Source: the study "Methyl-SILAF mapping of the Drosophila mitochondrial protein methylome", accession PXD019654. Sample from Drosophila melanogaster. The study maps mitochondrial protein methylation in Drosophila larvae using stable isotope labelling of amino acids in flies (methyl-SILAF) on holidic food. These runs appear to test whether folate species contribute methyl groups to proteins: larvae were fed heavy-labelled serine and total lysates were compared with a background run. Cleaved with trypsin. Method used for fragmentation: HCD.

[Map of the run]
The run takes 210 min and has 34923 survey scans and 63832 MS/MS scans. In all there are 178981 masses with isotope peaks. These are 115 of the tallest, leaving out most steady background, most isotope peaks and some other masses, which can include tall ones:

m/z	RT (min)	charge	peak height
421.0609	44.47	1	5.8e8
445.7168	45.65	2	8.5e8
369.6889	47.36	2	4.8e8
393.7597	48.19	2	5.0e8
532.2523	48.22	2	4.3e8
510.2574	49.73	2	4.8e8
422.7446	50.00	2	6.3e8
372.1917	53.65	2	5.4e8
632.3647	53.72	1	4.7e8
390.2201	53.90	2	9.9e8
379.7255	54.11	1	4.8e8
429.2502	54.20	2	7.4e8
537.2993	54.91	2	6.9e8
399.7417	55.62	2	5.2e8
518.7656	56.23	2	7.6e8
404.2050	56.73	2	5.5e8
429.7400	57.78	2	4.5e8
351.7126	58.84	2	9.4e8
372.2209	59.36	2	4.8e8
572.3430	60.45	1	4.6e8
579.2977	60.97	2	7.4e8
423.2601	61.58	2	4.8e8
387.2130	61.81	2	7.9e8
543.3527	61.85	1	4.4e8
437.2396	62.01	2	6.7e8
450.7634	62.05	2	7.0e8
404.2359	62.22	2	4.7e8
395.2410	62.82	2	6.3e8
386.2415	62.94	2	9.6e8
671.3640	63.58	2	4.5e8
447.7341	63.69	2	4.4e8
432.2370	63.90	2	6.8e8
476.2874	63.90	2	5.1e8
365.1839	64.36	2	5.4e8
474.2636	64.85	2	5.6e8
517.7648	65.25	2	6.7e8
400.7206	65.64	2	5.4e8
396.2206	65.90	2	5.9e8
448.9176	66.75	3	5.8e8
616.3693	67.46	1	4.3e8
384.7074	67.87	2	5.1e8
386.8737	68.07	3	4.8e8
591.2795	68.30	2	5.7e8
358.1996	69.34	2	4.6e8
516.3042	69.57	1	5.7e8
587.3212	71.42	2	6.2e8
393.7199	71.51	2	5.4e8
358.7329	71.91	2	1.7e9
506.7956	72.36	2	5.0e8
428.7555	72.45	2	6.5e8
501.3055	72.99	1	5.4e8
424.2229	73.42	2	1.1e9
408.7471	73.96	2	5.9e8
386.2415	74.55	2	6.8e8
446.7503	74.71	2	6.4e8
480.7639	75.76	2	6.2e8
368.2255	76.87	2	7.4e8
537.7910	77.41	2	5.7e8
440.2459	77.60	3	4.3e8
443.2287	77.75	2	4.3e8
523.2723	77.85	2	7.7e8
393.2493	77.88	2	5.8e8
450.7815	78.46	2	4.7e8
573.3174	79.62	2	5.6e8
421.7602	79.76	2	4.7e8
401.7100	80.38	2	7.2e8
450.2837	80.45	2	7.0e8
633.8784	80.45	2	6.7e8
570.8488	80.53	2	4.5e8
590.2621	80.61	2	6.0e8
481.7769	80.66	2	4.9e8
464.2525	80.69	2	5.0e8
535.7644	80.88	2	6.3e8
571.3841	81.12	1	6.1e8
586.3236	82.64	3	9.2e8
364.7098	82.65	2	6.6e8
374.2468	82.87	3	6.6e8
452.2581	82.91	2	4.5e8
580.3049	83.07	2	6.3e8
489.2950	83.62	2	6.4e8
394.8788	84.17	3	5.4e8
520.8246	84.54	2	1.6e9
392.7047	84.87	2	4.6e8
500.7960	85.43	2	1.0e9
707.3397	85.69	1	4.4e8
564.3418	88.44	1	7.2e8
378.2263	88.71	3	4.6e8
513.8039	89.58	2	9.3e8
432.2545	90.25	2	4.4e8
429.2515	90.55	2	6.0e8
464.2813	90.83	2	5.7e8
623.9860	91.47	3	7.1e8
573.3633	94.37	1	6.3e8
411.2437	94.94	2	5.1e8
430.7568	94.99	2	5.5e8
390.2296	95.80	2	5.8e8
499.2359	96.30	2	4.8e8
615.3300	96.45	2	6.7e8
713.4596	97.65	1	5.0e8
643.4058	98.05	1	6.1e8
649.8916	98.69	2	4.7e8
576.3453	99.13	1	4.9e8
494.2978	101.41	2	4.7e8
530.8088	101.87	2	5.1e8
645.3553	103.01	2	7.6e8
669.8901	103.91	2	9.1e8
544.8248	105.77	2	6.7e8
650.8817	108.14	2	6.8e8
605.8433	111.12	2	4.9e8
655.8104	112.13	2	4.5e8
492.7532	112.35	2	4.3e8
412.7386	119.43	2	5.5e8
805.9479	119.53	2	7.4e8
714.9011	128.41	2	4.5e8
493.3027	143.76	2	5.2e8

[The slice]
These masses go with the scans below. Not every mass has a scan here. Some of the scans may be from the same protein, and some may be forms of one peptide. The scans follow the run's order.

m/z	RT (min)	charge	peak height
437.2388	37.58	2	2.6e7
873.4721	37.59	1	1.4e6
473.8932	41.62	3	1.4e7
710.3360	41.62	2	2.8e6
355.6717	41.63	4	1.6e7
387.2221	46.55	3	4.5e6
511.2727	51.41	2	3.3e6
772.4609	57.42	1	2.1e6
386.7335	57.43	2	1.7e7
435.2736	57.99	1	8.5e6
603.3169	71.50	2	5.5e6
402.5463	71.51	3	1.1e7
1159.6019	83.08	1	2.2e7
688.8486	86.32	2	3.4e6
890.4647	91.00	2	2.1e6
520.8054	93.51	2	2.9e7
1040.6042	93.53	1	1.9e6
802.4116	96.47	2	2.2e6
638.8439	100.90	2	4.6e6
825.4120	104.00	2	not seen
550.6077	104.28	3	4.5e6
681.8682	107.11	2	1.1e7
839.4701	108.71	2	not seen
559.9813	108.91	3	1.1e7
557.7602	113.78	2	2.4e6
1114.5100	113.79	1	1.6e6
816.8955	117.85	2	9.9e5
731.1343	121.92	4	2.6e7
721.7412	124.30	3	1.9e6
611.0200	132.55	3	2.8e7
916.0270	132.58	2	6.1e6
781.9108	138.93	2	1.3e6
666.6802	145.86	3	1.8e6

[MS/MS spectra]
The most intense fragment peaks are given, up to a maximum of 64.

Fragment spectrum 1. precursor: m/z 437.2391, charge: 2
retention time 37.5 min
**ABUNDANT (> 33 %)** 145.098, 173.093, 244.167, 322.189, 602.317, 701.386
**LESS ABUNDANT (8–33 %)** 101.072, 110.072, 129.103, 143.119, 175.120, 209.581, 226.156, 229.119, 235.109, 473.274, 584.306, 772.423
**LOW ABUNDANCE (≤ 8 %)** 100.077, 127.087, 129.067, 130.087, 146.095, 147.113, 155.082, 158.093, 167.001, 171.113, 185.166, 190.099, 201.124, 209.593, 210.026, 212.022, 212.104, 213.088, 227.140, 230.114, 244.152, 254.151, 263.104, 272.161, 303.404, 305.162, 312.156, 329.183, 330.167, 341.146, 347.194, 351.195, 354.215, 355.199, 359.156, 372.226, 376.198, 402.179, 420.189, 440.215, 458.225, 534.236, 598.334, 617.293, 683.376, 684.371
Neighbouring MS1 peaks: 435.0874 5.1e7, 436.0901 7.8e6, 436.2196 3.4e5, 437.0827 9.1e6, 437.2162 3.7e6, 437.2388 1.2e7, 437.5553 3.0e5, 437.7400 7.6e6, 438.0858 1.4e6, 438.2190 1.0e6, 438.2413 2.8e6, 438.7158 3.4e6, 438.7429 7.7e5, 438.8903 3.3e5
Candidates:
* TAVETQPK	0.99
From: Multifunctional fusion protein (P5CDh1, Q8T3P0)
Peaks accounted for:
- 101.07: imm Q
- 129.10: y1-H2O
- 130.09: y1-NH3
- 143.12: internal AV-CO
- 145.10: a2
- 147.11: y1
- 155.08: b2-H2O
- 171.11: internal AV
- 173.09: b2
- 201.12: internal VE-CO
- 212.10: internal TQ-H2O
- 226.16: y2-H2O
- 227.14: y2-NH3
- 229.12: internal VE
- 230.11: internal TQ
- 244.17: y2
- 254.15: b3-H2O
- 272.16: b3
- 312.16: internal VET-H2O
- 330.17: internal VET
- 341.15: internal ETQ-H2O
- 351.20: y6 2+
- 354.22: y3-H2O
- 355.20: y3-NH3
- 359.16: internal ETQ
- 372.23: y3
- 458.23: internal VETQ
- 473.27: y4
- 584.31: y5-H2O
- 602.32: y5
- 683.38: y6-H2O
- 701.39: y6
- 772.42: y7

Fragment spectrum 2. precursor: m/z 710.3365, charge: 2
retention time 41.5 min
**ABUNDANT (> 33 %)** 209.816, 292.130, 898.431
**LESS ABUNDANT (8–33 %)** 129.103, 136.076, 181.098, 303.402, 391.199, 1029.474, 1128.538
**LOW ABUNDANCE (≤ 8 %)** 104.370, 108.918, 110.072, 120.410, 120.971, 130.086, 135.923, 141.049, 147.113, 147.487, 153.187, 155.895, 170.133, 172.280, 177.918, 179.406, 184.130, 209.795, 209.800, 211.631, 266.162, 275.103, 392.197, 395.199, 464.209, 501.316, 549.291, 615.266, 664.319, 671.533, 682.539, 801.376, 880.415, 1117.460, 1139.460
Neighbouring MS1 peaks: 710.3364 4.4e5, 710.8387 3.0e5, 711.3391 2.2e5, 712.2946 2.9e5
Candidates:
* YQVMPHDHQHK	0.99
From: Multifunctional fusion protein (P5CDh1, Q8T3P0)
Peaks accounted for:
- 110.07: imm H
- 129.10: y1-H2O
- 130.09: y1-NH3
- 136.08: imm Y
- 147.11: y1
- 266.16: y2-H2O
- 275.10: b2-NH3
- 292.13: b2
- 391.20: b3
- 549.29: y4
- 615.27: internal PHDHQ
- 664.32: y5
- 801.38: y6
- 880.42: y7-H2O
- 898.43: y7
- 1029.47: y8
- 1128.54: y9

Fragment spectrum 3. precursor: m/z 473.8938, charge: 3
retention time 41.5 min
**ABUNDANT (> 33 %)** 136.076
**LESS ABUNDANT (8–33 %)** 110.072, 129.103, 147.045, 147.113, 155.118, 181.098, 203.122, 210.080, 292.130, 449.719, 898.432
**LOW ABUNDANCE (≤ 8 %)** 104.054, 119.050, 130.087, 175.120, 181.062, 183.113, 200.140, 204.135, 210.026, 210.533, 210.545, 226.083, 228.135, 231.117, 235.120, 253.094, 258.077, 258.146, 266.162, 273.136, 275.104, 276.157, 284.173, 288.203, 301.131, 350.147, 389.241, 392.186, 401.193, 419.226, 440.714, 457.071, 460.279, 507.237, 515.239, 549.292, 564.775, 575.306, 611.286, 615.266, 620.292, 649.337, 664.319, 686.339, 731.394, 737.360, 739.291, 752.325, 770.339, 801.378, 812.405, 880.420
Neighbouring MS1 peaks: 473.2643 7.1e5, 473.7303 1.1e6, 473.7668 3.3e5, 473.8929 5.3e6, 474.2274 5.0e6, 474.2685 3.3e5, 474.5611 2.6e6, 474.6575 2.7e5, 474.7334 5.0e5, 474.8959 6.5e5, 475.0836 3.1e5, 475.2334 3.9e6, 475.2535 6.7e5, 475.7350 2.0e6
Same neutral mass as scan 2, in a different charge state and at about the same time. Recurring here: scan 2's b2, y1, y4, y5, y6 and y7.
Candidates:
* YQVMPHDHQHK	0.99
From: Multifunctional fusion protein (P5CDh1, Q8T3P0)
Peaks accounted for:
- 104.05: imm M
- 110.07: imm H
- 129.10: y1-H2O
- 130.09: y1-NH3
- 136.08: imm Y
- 147.11: y1
- 200.14: internal QV-CO
- 203.12: internal VM-CO
- 228.14: internal QV
- 231.12: internal VM
- 235.12: internal PH
- 253.09: internal HD
- 266.16: y2-H2O
- 275.10: b2-NH3
- 284.17: y2
- 292.13: b2
- 350.15: internal PHD
- 392.19: y6-H2O 2+
- 401.19: y6 2+
- 440.71: y7-H2O 2+
- 449.72: y7 2+
- 515.24: y8 2+
- 549.29: y4
- 564.78: y9 2+
- 615.27: internal PHDHQ
- 620.29: y10-NH3 2+
- 664.32: y5
- 752.33: internal PHDHQH
- 801.38: y6
- 880.42: y7-H2O
- 898.43: y7

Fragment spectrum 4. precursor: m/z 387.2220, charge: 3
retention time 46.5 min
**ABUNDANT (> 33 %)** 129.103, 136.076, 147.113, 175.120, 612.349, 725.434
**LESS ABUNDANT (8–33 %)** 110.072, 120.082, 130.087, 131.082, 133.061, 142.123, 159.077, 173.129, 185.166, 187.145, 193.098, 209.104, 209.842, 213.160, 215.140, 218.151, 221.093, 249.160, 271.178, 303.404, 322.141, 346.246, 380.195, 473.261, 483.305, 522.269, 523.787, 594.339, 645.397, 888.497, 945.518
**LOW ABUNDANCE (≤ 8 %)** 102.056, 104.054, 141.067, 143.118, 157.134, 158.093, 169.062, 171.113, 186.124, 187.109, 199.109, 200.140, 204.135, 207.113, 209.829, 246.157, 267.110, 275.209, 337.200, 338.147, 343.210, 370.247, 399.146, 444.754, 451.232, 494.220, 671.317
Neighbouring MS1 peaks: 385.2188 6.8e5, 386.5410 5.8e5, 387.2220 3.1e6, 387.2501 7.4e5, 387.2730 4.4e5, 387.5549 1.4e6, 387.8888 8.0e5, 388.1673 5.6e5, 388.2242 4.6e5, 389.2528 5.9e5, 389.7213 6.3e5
Candidates:
* ITGYIEHAKK	0.99
From: Multifunctional fusion protein (P5CDh1, Q8T3P0)
Peaks accounted for:
- 102.06: imm E
- 110.07: imm H
- 129.10: y1-H2O
- 130.09: y1-NH3
- 131.08: internal TG-CO
- 136.08: imm Y
- 141.07: internal TG-H2O
- 147.11: y1
- 159.08: internal TG
- 187.15: a2
- 193.10: internal GY-CO
- 200.14: internal AK
- 209.10: internal HA
- 215.14: b2
- 221.09: internal GY
- 267.11: internal EH
- 275.21: y2
- 322.14: internal TGY
- 337.20: internal HAK
- 338.15: internal EHA
- 346.25: y3
- 380.20: internal IEH
- 444.75: y7 2+
- 451.23: internal IEHA
- 473.26: y8 2+
- 483.31: y4
- 523.79: y9 2+
- 594.34: y5-H2O
- 612.35: y5
- 725.43: y6
- 888.50: y7
- 945.52: y8

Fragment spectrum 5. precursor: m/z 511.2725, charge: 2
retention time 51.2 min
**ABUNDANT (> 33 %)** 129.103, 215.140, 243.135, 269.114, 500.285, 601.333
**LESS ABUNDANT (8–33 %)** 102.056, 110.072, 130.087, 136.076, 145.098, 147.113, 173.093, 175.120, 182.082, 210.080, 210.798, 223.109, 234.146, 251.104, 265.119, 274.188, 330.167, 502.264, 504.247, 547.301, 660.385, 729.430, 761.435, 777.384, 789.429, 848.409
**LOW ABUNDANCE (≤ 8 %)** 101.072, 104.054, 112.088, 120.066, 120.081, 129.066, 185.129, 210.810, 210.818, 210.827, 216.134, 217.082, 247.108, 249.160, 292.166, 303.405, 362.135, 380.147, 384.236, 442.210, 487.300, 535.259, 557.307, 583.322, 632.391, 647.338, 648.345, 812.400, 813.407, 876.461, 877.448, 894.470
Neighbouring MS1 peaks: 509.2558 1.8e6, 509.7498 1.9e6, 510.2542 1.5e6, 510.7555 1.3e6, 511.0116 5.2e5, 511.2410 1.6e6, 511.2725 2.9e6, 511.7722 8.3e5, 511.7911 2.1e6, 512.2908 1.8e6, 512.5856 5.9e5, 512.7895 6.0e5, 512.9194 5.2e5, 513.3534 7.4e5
Candidates:
* EYKTPEVR	0.99
From: Multifunctional fusion protein (P5CDh1, Q8T3P0)
Peaks accounted for:
- 102.06: a1
- 112.09: imm R-NH3
- 136.08: imm Y
- 175.12: y1
- 265.12: a2
- 274.19: y2
- 292.17: y5-H2O 2+
- 500.29: y4
- 502.26: precursor-H2O 2+
- 504.25: b4-H2O
- 583.32: y5-H2O
- 601.33: y5
- 729.43: y6
Likely co-fragmented peptide: RVQYLESK (2+), giving y1 147.11, y2 234.15, b3 384.24, b4 547.30, b5 660.39, b6 789.43, b7 876.46

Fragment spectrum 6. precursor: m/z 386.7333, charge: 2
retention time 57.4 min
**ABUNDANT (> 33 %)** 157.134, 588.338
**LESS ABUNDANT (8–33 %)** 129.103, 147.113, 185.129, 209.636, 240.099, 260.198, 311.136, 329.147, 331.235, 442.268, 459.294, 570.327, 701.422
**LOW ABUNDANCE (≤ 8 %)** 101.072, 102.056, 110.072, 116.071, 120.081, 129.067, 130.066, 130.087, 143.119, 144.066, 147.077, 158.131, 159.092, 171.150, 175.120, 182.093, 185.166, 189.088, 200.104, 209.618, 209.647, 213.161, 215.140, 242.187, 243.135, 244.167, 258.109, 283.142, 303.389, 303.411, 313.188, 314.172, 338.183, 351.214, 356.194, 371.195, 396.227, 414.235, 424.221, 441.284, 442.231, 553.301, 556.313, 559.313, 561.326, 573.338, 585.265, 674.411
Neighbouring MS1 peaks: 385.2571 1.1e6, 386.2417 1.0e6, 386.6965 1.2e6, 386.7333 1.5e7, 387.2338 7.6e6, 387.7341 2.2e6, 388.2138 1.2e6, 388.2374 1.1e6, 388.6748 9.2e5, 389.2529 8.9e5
Candidates:
* ALEQALK	0.99
From: Multifunctional fusion protein (P5CDh1, Q8T3P0)
Peaks accounted for:
- 101.07: imm Q
- 102.06: imm E
- 129.10: y1-H2O
- 130.09: y1-NH3
- 147.11: y1
- 157.13: a2
- 185.13: b2
- 200.10: internal QA
- 215.14: internal LE-CO
- 240.10: internal EQ-H2O
- 242.19: y2-H2O
- 243.14: internal LE
- 258.11: internal EQ
- 260.20: y2
- 311.14: internal EQA-H2O
- 313.19: internal QAL
- 314.17: b3
- 329.15: internal EQA
- 331.24: y3
- 351.21: y6 2+
- 371.20: internal LEQ
- 414.24: a4
- 424.22: b4-H2O
- 441.28: y4-H2O
- 442.23: b4
- 442.27: y4-NH3
- 459.29: y4
- 570.33: y5-H2O
- 588.34: y5
- 701.42: y6

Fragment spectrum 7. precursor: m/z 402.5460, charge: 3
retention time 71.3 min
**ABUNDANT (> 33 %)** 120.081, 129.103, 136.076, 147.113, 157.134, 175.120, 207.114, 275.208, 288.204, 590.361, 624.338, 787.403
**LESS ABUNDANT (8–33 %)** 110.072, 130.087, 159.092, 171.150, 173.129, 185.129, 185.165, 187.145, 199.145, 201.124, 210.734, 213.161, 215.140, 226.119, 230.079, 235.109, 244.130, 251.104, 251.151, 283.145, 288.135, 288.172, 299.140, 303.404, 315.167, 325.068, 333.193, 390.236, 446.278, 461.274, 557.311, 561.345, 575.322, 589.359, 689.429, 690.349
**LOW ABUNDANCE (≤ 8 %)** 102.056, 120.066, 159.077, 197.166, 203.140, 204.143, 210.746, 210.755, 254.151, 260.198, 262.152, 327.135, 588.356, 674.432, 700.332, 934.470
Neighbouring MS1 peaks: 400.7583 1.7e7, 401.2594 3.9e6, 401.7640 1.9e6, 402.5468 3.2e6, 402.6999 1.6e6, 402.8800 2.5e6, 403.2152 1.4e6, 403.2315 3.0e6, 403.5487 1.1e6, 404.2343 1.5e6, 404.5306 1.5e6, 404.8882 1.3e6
Candidates:
* LASFYYADKK	0.99
From: Multifunctional fusion protein (P5CDh1, Q8T3P0)
Peaks accounted for:
- 120.08: imm F
- 129.10: y1-H2O
- 130.09: y1-NH3
- 136.08: imm Y
- 147.11: y1
- 157.13: a2
- 185.13: b2
- 254.15: b3-H2O
- 275.21: y2
- 315.17: internal ADK
- 390.24: y3
- 461.27: y4
- 624.34: y5
- 787.40: y6
- 934.47: y7

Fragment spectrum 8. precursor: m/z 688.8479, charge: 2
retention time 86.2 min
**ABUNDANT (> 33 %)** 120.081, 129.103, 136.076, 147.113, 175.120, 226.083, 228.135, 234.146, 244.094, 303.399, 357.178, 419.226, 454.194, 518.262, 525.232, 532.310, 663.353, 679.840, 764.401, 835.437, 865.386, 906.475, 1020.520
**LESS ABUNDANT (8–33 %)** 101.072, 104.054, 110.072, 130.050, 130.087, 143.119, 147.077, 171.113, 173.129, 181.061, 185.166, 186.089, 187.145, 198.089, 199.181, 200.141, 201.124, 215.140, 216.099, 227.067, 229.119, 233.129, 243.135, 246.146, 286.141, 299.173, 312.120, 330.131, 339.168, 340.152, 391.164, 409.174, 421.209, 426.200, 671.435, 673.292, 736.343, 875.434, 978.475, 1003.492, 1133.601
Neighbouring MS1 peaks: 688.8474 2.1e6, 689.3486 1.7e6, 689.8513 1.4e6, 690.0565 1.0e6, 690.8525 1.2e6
Candidates:
* QDLNAATMLGQSK	0.99
From: Multifunctional fusion protein (P5CDh1, Q8T3P0)
Peaks accounted for:
- 101.07: a1
- 104.05: imm M
- 129.10: y1-H2O
- 130.09: y1-NH3
- 143.12: internal LG-CO
- 147.11: y1
- 171.11: internal LG
- 186.09: internal NA
- 200.14: internal LN-CO
- 201.12: internal DL-CO
- 216.10: a2
- 226.08: b2-H2O
- 227.07: b2-NH3
- 228.14: internal LN
- 229.12: internal DL
- 234.15: y2
- 244.09: b2
- 299.17: internal LNA
- 339.17: b3-H2O
- 340.15: b3-NH3
- 357.18: b3
- 419.23: y4
- 454.19: b4-NH3
- 525.23: b5-NH3
- 532.31: y5
- 663.35: y6
- 679.84: precursor-H2O 2+
- 764.40: y7
- 835.44: y8
- 906.48: y9
- 1003.49: y10-NH3
- 1020.52: y10
- 1133.60: y11

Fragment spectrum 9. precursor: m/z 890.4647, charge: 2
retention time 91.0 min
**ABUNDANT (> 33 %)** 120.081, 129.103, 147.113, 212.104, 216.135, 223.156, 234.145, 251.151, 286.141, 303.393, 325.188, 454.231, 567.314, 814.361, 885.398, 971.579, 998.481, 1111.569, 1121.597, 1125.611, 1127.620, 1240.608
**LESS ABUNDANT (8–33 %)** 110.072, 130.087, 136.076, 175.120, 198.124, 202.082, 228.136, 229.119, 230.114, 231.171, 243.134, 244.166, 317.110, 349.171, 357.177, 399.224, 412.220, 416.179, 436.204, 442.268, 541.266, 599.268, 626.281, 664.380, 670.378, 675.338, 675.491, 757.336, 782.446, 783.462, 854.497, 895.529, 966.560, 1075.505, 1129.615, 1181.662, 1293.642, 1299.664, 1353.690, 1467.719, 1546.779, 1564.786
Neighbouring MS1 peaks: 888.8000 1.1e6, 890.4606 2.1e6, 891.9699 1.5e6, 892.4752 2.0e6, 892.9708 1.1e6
Candidates:
* KSPNLEILAGGTYSDSK	0.99
From: Multifunctional fusion protein (P5CDh1, Q8T3P0)
Peaks accounted for:
- 129.10: y1-H2O
- 130.09: y1-NH3
- 136.08: imm Y
- 147.11: y1
- 198.12: b2-H2O
- 216.14: b2
- 234.15: y2
- 325.19: internal PNL
- 349.17: y3
- 357.18: internal NLE
- 412.22: internal SPNL
- 436.20: y4
- 454.23: internal PNLE
- 567.31: internal PNLEI
- 599.27: y5
- 757.34: y7
- 782.45: b7
- 814.36: y8
- 885.40: y9
- 895.53: b8
- 966.56: b9
- 998.48: y10
- 1111.57: y11
- 1181.66: b12
- 1240.61: y12
- 1353.69: y13
- 1546.78: b15
- 1564.79: y15

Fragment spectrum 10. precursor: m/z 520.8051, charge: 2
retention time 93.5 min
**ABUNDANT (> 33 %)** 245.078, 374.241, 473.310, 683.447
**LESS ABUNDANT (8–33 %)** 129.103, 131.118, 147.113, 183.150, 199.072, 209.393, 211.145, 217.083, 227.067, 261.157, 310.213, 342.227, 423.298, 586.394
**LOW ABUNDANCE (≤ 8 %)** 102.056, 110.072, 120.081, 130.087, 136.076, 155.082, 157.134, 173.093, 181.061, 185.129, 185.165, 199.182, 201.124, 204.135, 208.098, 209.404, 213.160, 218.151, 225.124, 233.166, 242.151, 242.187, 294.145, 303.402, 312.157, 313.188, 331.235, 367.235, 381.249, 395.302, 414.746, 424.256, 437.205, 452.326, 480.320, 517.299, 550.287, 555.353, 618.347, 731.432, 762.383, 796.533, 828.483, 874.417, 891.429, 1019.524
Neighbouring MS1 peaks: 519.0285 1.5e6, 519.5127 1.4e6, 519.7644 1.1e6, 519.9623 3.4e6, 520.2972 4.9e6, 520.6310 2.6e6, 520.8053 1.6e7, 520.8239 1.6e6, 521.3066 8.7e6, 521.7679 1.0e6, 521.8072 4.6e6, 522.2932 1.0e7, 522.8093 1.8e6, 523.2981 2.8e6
Candidates:
* EDIPIVIGGK	0.99
From: Multifunctional fusion protein (P5CDh1, Q8T3P0)
Peaks accounted for:
- 102.06: a1
- 129.10: y1-H2O
- 130.09: y1-NH3
- 147.11: y1
- 183.15: internal IP-CO
- 185.17: internal IV-CO
- 204.14: y2
- 211.15: internal IP
- 213.16: internal IV
- 217.08: a2
- 227.07: b2-H2O
- 245.08: b2
- 261.16: y3
- 310.21: internal PIV
- 342.23: y7 2+
- 374.24: y4
- 423.30: internal IPIV
- 437.21: b4-H2O
- 473.31: y5
- 480.32: internal PIVIG
- 550.29: b5-H2O
- 586.39: y6
- 683.45: y7
- 796.53: y8

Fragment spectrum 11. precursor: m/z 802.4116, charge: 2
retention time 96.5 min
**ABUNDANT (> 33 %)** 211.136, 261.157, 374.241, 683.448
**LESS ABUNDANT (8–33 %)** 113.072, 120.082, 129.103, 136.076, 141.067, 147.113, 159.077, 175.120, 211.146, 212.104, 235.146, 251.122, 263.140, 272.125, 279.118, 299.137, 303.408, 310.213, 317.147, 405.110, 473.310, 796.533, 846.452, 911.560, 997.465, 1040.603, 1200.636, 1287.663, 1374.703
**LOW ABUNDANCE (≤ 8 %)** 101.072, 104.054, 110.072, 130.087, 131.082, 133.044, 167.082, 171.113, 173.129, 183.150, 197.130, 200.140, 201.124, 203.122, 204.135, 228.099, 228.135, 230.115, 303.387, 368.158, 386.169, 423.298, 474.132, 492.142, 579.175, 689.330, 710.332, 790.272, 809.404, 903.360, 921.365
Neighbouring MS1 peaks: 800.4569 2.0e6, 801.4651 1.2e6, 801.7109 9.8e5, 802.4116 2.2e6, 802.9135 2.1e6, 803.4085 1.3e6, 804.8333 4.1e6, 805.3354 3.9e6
Against scan 10, this peptide measures about 563.21 Da heavier. Shared peaks include scan 10's y1, y2, y3, y4, y5, y7 and y8.
Candidates:
* GTASSC[Carbamidomethyl]EDIPIVIGGK	0.90
From: Multifunctional fusion protein (P5CDh1, Q8T3P0)
Peaks accounted for:
- 129.10: y1-H2O
- 130.09: y1-NH3
- 131.08: a2
- 133.04: imm C(cam)
- 141.07: b2-H2O
- 147.11: y1
- 159.08: b2
- 171.11: internal IG
- 183.15: internal IP-CO
- 204.14: y2
- 211.15: internal IP
- 212.10: b3-H2O
- 228.14: internal IGG
- 230.12: b3
- 261.16: y3
- 299.14: b4-H2O
- 310.21: internal PIV
- 317.15: b4
- 374.24: y4
- 386.17: b5-H2O
- 405.11: internal C[Carbamidomethyl]ED
- 423.30: internal IPIV
- 473.31: y5
- 492.14: internal SC[Carbamidomethyl]ED
- 683.45: y7
- 790.27: b8-H2O
- 796.53: y8
- 903.36: b9-H2O
- 911.56: y9
- 921.37: b9
- 1040.60: y10
- 1200.64: y11
- 1287.66: y12
- 1374.70: y13

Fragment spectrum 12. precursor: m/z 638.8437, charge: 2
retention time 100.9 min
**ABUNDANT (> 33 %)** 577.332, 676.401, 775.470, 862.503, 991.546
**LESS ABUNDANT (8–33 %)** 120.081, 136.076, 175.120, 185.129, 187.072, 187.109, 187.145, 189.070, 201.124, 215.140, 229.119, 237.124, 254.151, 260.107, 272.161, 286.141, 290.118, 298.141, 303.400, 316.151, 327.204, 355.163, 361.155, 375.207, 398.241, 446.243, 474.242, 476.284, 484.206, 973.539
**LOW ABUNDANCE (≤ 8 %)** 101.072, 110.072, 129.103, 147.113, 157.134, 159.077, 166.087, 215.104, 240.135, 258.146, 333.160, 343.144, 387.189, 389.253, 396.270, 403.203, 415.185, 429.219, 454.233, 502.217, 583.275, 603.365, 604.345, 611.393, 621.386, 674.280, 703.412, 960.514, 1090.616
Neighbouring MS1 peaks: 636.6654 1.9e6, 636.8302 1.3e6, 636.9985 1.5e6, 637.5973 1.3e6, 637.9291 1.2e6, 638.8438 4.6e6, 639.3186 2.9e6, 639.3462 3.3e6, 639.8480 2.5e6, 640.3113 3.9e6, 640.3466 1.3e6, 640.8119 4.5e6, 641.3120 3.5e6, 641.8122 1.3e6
Candidates:
* ADVESVVTSTIR	0.99
From: Multifunctional fusion protein (P5CDh1, Q8T3P0)
Peaks accounted for:
- 159.08: a2
- 175.12: y1
- 187.07: b2
- 187.11: internal SV
- 187.15: internal TI-CO
- 201.12: internal VT
- 215.10: internal DV
- 215.14: internal TI
- 229.12: internal VE
- 258.15: a3
- 286.14: b3
- 298.14: internal VES-H2O
- 316.15: internal VES
- 387.19: a4
- 389.25: y3
- 415.19: b4
- 476.28: y4
- 484.21: b5-H2O
- 502.22: b5
- 577.33: y5
- 583.28: b6-H2O
- 676.40: y6
- 775.47: y7
- 862.50: y8
- 973.54: y9-H2O
- 991.55: y9
- 1090.62: y10

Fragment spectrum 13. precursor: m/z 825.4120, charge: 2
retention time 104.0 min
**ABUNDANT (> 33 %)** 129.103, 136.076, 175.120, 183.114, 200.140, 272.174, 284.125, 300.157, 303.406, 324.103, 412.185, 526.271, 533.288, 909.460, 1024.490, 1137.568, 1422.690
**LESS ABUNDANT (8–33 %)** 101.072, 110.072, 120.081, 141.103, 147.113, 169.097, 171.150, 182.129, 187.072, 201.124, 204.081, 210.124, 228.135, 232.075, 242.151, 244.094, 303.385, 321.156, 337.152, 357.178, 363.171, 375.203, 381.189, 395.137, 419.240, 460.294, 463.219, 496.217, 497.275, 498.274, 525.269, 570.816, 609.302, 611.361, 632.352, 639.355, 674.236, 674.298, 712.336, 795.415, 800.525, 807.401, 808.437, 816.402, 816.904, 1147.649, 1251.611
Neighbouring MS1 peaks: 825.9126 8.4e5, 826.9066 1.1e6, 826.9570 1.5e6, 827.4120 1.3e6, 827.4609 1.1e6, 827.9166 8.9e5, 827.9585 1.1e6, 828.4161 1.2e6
Candidates:
* QVGNNIDNYVNFPR	0.99
From: Multifunctional fusion protein (P5CDh1, Q8T3P0)
Peaks accounted for:
- 101.07: a1
- 120.08: imm F
- 136.08: imm Y
- 175.12: y1
- 200.14: a2
- 210.12: b2-H2O
- 228.14: b2
- 272.17: y2
- 381.19: b4-H2O
- 419.24: y3
- 496.22: b5-NH3
- 533.29: y4
- 609.30: b6-NH3
- 632.35: y5
- 795.42: y6
- 816.40: precursor-H2O 2+
- 816.90: precursor-NH3 2+
- 909.46: y7
- 1024.49: y8
- 1137.57: y9
- 1251.61: y10
- 1422.69: y12

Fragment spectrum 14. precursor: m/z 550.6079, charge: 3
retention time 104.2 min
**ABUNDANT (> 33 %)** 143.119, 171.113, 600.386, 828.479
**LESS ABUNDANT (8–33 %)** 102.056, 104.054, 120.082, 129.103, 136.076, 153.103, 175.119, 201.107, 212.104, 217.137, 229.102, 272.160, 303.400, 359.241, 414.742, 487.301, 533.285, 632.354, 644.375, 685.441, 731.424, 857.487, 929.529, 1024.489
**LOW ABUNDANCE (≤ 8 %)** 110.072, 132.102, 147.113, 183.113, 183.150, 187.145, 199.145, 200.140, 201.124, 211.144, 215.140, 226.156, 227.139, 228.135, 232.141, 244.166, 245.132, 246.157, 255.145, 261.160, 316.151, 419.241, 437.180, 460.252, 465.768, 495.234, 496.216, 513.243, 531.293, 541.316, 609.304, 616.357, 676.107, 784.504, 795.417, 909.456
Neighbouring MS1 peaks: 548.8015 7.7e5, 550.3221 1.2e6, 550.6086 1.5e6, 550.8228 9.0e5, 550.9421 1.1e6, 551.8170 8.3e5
Same neutral mass as scan 13, at another charge and at about the same time. The peaks in common include scan 13's b2, y1, y3, y4, y5, y6, y7 and y8.
Candidates:
* QVGNNIDNYVNFPR	0.99
From: Multifunctional fusion protein (P5CDh1, Q8T3P0)
Peaks accounted for:
- 120.08: imm F
- 136.08: imm Y
- 175.12: y1
- 200.14: a2
- 228.14: b2
- 255.15: y2-NH3
- 419.24: y3
- 495.23: b5-H2O
- 496.22: b5-NH3
- 513.24: b5
- 533.29: y4
- 609.30: b6-NH3
- 632.35: y5
- 795.42: y6
- 909.46: y7
- 1024.49: y8

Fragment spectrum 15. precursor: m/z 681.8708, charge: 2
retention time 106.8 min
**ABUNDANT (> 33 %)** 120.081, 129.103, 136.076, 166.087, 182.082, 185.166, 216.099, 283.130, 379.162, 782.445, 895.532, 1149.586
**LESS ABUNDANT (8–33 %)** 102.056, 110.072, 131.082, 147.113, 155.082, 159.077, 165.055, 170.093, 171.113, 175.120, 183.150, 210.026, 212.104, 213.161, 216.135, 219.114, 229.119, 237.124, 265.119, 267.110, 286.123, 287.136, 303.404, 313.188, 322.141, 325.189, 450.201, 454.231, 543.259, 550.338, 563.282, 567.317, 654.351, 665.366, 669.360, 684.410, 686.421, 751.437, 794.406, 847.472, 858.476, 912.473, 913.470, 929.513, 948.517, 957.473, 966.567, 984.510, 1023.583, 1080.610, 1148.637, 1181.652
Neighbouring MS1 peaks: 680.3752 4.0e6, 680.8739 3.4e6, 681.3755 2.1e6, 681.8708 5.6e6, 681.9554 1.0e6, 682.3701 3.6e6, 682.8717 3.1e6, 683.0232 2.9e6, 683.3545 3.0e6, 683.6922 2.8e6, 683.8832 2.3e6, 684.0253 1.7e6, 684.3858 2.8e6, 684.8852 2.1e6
Relative to scan 9, this peptide measures about 417.19 Da lighter. Shared peaks include scan 9's b2, b7, b8, b9 and b12. Moved by the same mass: scan 9's y5 to 182.08 (y1 here).
Candidates:
* KSPNLEILAGGTY	0.99
From: Multifunctional fusion protein (P5CDh1, Q8T3P0)
Peaks accounted for:
- 102.06: imm E
- 136.08: imm Y
- 182.08: y1
- 216.10: internal GGT
- 216.14: b2
- 265.12: y2-H2O
- 283.13: y2
- 287.14: internal AGGT
- 313.19: b3
- 322.14: y3-H2O
- 325.19: internal PNL
- 379.16: y4-H2O
- 450.20: y5-H2O
- 454.23: internal PNLE
- 563.28: y6-H2O
- 567.32: internal PNLEI
- 669.36: b6
- 782.45: b7
- 895.53: b8
- 966.57: b9
- 1023.58: b10
- 1080.61: b11
- 1181.65: b12

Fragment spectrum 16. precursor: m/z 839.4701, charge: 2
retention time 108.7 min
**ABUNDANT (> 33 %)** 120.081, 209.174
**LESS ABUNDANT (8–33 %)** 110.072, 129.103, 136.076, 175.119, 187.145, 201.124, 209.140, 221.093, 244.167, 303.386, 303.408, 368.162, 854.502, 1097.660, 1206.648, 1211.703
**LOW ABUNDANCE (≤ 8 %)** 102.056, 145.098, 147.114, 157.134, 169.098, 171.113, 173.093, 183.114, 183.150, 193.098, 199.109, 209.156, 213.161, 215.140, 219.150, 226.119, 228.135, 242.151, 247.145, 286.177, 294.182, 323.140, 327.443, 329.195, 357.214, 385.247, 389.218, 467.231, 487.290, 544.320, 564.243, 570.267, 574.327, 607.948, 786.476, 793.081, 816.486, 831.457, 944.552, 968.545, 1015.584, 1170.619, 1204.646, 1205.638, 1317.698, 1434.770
Candidates:
* GYFVNPTIVLSKDPK	0.99
From: Multifunctional fusion protein (P5CDh1, Q8T3P0)
Peaks accounted for:
- 120.08: imm F
- 129.10: y1-H2O
- 136.08: imm Y
- 147.11: y1
- 193.10: a2
- 221.09: b2
- 244.17: y2
- 368.16: b3
- 467.23: b4
- 487.29: y4
- 564.24: b5-NH3
- 574.33: y5
- 786.48: y7
- 1097.66: y10
- 1211.70: y11
- 1434.77: b13

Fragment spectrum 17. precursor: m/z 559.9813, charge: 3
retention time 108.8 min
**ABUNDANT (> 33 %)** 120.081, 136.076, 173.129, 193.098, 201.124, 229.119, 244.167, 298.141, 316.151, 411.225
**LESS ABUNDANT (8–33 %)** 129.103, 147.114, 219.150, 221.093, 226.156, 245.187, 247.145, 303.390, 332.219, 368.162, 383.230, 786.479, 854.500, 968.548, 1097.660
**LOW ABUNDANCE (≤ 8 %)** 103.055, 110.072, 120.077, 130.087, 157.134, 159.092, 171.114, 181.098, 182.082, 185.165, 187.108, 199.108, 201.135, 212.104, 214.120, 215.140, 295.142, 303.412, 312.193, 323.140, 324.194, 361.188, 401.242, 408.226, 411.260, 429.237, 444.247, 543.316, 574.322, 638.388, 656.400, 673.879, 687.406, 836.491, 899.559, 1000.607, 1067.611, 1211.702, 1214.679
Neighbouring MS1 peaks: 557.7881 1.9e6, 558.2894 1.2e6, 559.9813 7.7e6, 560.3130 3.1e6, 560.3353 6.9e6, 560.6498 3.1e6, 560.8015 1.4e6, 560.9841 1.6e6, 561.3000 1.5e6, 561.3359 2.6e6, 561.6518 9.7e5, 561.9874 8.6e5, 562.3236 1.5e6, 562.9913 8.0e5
Same neutral mass as scan 16, in a different charge state and at about the same time. Shared peaks include that scan's b2, b3, y1, y2, y5, y7, y10 and y11.
Candidates:
* GYFVNPTIVLSKDPK	0.99
From: Multifunctional fusion protein (P5CDh1, Q8T3P0)
Peaks accounted for:
- 120.08: imm F
- 129.10: y1-H2O
- 130.09: y1-NH3
- 136.08: imm Y
- 147.11: y1
- 193.10: a2
- 221.09: b2
- 226.16: y2-H2O
- 244.17: y2
- 312.19: internal PTI
- 361.19: internal FVN
- 368.16: b3
- 411.26: internal PTIV
- 444.25: internal LSKD
- 574.32: y5
- 687.41: y6
- 786.48: y7
- 899.56: y8
- 1000.61: y9
- 1097.66: y10
- 1211.70: y11

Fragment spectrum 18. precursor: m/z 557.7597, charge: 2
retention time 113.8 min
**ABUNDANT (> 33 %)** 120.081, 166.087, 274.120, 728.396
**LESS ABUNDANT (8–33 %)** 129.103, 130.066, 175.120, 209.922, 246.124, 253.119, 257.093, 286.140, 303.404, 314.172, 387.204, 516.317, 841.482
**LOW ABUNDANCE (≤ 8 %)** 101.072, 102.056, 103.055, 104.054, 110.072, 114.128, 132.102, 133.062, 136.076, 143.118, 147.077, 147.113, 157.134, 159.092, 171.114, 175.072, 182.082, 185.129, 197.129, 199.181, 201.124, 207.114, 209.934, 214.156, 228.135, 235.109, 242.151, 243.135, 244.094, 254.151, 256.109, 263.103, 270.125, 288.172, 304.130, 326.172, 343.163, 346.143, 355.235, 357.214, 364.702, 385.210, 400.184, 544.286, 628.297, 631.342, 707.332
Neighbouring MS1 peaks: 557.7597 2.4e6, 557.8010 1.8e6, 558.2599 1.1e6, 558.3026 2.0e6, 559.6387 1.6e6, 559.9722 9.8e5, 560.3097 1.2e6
Candidates:
* IGDVQDFSSF	0.99
From: Multifunctional fusion protein (P5CDh1, Q8T3P0)
Peaks accounted for:
- 101.07: imm Q
- 120.08: imm F
- 143.12: a2
- 166.09: y1
- 171.11: b2
- 235.11: y2-H2O
- 253.12: y2
- 286.14: b3
- 343.16: internal DVQ
- 357.21: a4
- 385.21: b4
- 400.18: internal GDVQ
- 628.30: b6

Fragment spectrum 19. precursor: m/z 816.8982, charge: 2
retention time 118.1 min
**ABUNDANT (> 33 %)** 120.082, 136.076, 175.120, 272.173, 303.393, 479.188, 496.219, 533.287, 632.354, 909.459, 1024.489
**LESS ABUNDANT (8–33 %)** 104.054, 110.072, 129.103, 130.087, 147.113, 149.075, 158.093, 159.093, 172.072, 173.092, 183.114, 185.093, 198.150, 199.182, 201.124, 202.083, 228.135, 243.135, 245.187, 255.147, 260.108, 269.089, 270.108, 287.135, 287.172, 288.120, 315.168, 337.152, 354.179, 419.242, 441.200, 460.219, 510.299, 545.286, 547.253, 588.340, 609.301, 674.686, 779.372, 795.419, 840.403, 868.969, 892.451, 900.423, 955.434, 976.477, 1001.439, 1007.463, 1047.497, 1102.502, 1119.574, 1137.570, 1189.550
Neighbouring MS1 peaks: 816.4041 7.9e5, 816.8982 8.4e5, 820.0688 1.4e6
Against scan 14, the neutral mass is about 17.02 Da lighter. Shared peaks include scan 14's y1, y3, y4, y5, y6, y7 and y8. Shifted by that mass: scan 14's b5 to 496.22.
Candidates:
* [Gln->pyro-Glu]-QVGNNIDNYVNFPR	0.99
From: Multifunctional fusion protein (P5CDh1, Q8T3P0)
Peaks accounted for:
- 120.08: imm F
- 136.08: imm Y
- 158.09: y1-NH3
- 172.07: internal GN
- 175.12: y1
- 183.11: a2
- 228.14: internal NI
- 255.15: y2-NH3
- 272.17: y2
- 419.24: y3
- 479.19: b5-NH3
- 496.22: b5
- 533.29: y4
- 609.30: b6
- 632.35: y5
- 795.42: y6
- 909.46: y7
- 1001.44: b9
- 1007.46: y8-NH3
- 1024.49: y8
- 1137.57: y9

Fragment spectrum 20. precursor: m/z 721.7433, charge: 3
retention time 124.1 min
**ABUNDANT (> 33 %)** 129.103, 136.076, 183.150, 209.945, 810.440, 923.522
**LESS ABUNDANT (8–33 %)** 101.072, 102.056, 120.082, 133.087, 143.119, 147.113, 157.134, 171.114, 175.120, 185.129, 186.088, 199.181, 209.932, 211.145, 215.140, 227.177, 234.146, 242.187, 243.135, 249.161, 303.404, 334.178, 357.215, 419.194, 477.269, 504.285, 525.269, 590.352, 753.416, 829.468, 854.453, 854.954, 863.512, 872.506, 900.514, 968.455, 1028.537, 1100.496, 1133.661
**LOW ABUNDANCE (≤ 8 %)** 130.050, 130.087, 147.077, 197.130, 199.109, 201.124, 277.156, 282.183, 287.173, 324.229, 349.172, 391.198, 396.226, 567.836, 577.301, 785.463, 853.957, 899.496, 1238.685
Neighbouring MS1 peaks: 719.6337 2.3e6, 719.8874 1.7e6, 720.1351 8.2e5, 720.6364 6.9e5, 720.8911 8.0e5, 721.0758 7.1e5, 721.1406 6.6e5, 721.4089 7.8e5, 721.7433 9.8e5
Candidates:
* LKDFPIANEPILGYLKDSK as its M+2 isotope	0.99
From: Multifunctional fusion protein (P5CDh1, Q8T3P0)
Peaks accounted for:
- 102.06: imm E
- 120.08: imm F
- 129.10: y1-H2O
- 130.09: y1-NH3
- 136.08: imm Y
- 147.11: y1
- 234.15: y2
- 242.19: b2
- 282.18: internal PIA
- 324.23: internal PIL
- 334.18: internal LGY
- 349.17: y3
- 357.22: b3
- 391.20: internal KDF
- 396.23: internal PIAN
- 477.27: y4
- 504.29: b4
- 525.27: internal PIANE
- 590.35: y5
- 753.42: y6
- 785.46: b7
- 810.44: y7
- 829.47: y15 2+
- 899.50: b8
- 923.52: y8
- 1028.54: b9
- 1133.66: y10
- 1238.69: b11

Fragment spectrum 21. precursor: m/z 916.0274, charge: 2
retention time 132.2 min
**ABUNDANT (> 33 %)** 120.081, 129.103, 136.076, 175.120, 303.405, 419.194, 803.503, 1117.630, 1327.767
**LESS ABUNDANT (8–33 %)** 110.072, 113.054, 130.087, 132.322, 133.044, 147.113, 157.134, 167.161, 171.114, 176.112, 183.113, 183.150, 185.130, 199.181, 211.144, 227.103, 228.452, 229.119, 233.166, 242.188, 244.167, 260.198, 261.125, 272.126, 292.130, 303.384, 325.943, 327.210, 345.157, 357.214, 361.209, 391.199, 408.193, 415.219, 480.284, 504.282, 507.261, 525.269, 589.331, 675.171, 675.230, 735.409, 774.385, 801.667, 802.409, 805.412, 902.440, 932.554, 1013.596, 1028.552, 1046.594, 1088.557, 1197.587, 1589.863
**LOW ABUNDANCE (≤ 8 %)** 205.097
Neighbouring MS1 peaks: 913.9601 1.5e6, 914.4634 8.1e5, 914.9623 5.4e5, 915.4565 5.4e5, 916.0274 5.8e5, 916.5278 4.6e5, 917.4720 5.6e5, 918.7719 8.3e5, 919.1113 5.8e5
Candidates:
* LKDFPIANEPILGYLK	0.99
From: Multifunctional fusion protein (P5CDh1, Q8T3P0)
Peaks accounted for:
- 120.08: imm F
- 129.10: y1-H2O
- 130.09: y1-NH3
- 136.08: imm Y
- 147.11: y1
- 242.19: b2
- 260.20: y2
- 357.21: b3
- 391.20: internal KDF
- 480.28: y4
- 504.28: b4
- 525.27: internal PIANE
- 803.50: y7
- 932.55: y8
- 1028.55: b9
- 1046.59: y9
- 1117.63: y10
- 1327.77: y12
- 1589.86: y14

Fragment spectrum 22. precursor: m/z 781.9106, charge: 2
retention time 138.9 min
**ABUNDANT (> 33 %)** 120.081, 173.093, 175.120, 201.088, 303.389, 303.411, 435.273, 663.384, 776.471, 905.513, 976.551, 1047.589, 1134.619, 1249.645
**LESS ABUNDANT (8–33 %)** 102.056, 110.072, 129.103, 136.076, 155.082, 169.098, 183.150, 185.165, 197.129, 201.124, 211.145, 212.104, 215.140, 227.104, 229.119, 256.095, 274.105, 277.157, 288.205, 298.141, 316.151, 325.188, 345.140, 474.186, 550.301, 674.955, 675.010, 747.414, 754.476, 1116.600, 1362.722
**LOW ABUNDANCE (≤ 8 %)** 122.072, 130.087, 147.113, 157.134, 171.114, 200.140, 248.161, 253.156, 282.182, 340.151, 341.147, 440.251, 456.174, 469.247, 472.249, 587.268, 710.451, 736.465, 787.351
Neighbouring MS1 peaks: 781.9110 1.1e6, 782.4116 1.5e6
Candidates:
* AEIDSAAELIDFIR	0.99
From: Multifunctional fusion protein (P5CDh1, Q8T3P0)
Peaks accounted for:
- 102.06: imm E
- 120.08: imm F
- 173.09: a2
- 175.12: y1
- 201.09: b2
- 201.12: internal ID-CO
- 229.12: internal ID
- 256.10: internal DSA-H2O
- 274.11: internal DSA
- 288.21: y2
- 298.14: internal IDS-H2O
- 316.15: internal IDS
- 345.14: internal DSAA
- 435.27: y3
- 550.30: y4
- 587.27: b6
- 663.38: y5
- 776.47: y6
- 787.35: b8
- 905.51: y7
- 976.55: y8
- 1047.59: y9
- 1116.60: y10-H2O
- 1134.62: y10
- 1249.65: y11
- 1362.72: y12

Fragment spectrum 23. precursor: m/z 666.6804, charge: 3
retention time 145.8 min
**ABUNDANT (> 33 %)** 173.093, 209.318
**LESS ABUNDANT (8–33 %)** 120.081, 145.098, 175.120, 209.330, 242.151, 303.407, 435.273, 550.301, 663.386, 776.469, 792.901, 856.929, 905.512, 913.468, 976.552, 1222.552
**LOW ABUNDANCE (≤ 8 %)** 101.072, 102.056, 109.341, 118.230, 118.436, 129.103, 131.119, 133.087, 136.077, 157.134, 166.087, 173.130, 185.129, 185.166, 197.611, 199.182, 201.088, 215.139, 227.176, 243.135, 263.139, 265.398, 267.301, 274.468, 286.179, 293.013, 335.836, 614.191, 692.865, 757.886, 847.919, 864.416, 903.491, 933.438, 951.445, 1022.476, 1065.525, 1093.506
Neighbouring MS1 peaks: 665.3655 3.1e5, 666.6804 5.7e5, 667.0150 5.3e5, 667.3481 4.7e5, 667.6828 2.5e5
Relative to scan 22, the neutral mass is about 435.21 Da heavier. Recurring here: scan 22's y1, y3, y4, y5, y6, y7 and y8. Moved by the same mass: scan 22's b6 to 1022.48 (b10 here), b8 to 1222.55 (b12 here).
Candidates:
* TAIQAEIDSAAELIDFIR plus a sodium ion in place of a proton (+21.982 Da), site not determined	0.90
From: Multifunctional fusion protein (P5CDh1, Q8T3P0)
Peaks accounted for:
- 101.07: imm Q
- 102.06: imm E
- 120.08: imm F
- 145.10: a2
- 157.13: internal AI-CO
- 173.09: b2
- 175.12: y1
- 185.13: internal AI
- 199.18: internal LI-CO
- 201.09: internal AE
- 215.14: internal EI-CO
- 227.18: internal LI
- 242.15: internal IQ
- 243.14: internal EI
- 286.18: b3
- 435.27: y3
- 550.30: y4
- 663.39: y5
- 692.87: y12 2+
- 776.47: y6
- 792.90: y14 2+
- 847.92: y15-H2O 2+
- 856.93: y15 2+
- 864.42: b8
- 905.51: y7
- 913.47: y16 2+
- 933.44: b9-H2O
- 951.45: b9
- 976.55: y8
- 1022.48: b10
- 1065.53: a11
- 1093.51: b11
- 1222.55: b12

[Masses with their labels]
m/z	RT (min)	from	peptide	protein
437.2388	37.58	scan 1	TAVETQPK	P5CDh1
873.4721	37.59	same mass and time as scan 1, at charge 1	TAVETQPK	P5CDh1
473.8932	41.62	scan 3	YQVMPHDHQHK	P5CDh1
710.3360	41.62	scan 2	YQVMPHDHQHK	P5CDh1
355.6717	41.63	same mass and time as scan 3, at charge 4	YQVMPHDHQHK	P5CDh1
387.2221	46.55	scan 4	ITGYIEHAKK	P5CDh1
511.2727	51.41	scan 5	EYKTPEVR	P5CDh1
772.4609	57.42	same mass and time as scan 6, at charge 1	ALEQALK	P5CDh1
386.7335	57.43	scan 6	ALEQALK	P5CDh1
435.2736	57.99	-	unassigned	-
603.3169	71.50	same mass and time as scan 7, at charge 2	LASFYYADKK	P5CDh1
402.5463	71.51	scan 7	LASFYYADKK	P5CDh1
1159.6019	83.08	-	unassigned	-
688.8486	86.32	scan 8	QDLNAATMLGQSK	P5CDh1
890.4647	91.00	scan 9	KSPNLEILAGGTYSDSK	P5CDh1
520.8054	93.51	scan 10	EDIPIVIGGK	P5CDh1
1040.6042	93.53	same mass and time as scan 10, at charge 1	EDIPIVIGGK	P5CDh1
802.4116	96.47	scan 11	GTASSC[Carbamidomethyl]EDIPIVIGGK	P5CDh1
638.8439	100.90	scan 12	ADVESVVTSTIR	P5CDh1
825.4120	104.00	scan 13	QVGNNIDNYVNFPR	P5CDh1
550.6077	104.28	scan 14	QVGNNIDNYVNFPR	P5CDh1
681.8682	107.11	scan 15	KSPNLEILAGGTY	P5CDh1
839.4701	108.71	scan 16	GYFVNPTIVLSKDPK	P5CDh1
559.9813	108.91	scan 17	GYFVNPTIVLSKDPK	P5CDh1
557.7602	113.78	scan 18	IGDVQDFSSF	P5CDh1
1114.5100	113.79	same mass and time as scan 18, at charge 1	IGDVQDFSSF	P5CDh1
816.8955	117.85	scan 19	[Gln->pyro-Glu]-QVGNNIDNYVNFPR	P5CDh1
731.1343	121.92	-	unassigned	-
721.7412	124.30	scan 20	LKDFPIANEPILGYLKDSK as its M+2 isotope	P5CDh1
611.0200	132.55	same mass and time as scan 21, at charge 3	LKDFPIANEPILGYLK	P5CDh1
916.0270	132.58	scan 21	LKDFPIANEPILGYLK	P5CDh1
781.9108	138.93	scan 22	AEIDSAAELIDFIR	P5CDh1
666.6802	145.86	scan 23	TAIQAEIDSAAELIDFIR plus a sodium ion in place of a proton (+21.982 Da), site not determined	P5CDh1

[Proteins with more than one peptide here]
- Scans 1, 2, 3, 4, 5, 6, 7, 8, 9, 10, 11, 12, 13, 14, 15, 16, 17, 18, 19, 20, 21, 22 and 23: 19 peptides of Multifunctional fusion protein (P5CDh1, Q8T3P0). These scans cover residues 36-54, 58-109, 117-124, 150-180, 308-321, 338-349, 388-397 and 410-450 of its 574 residues.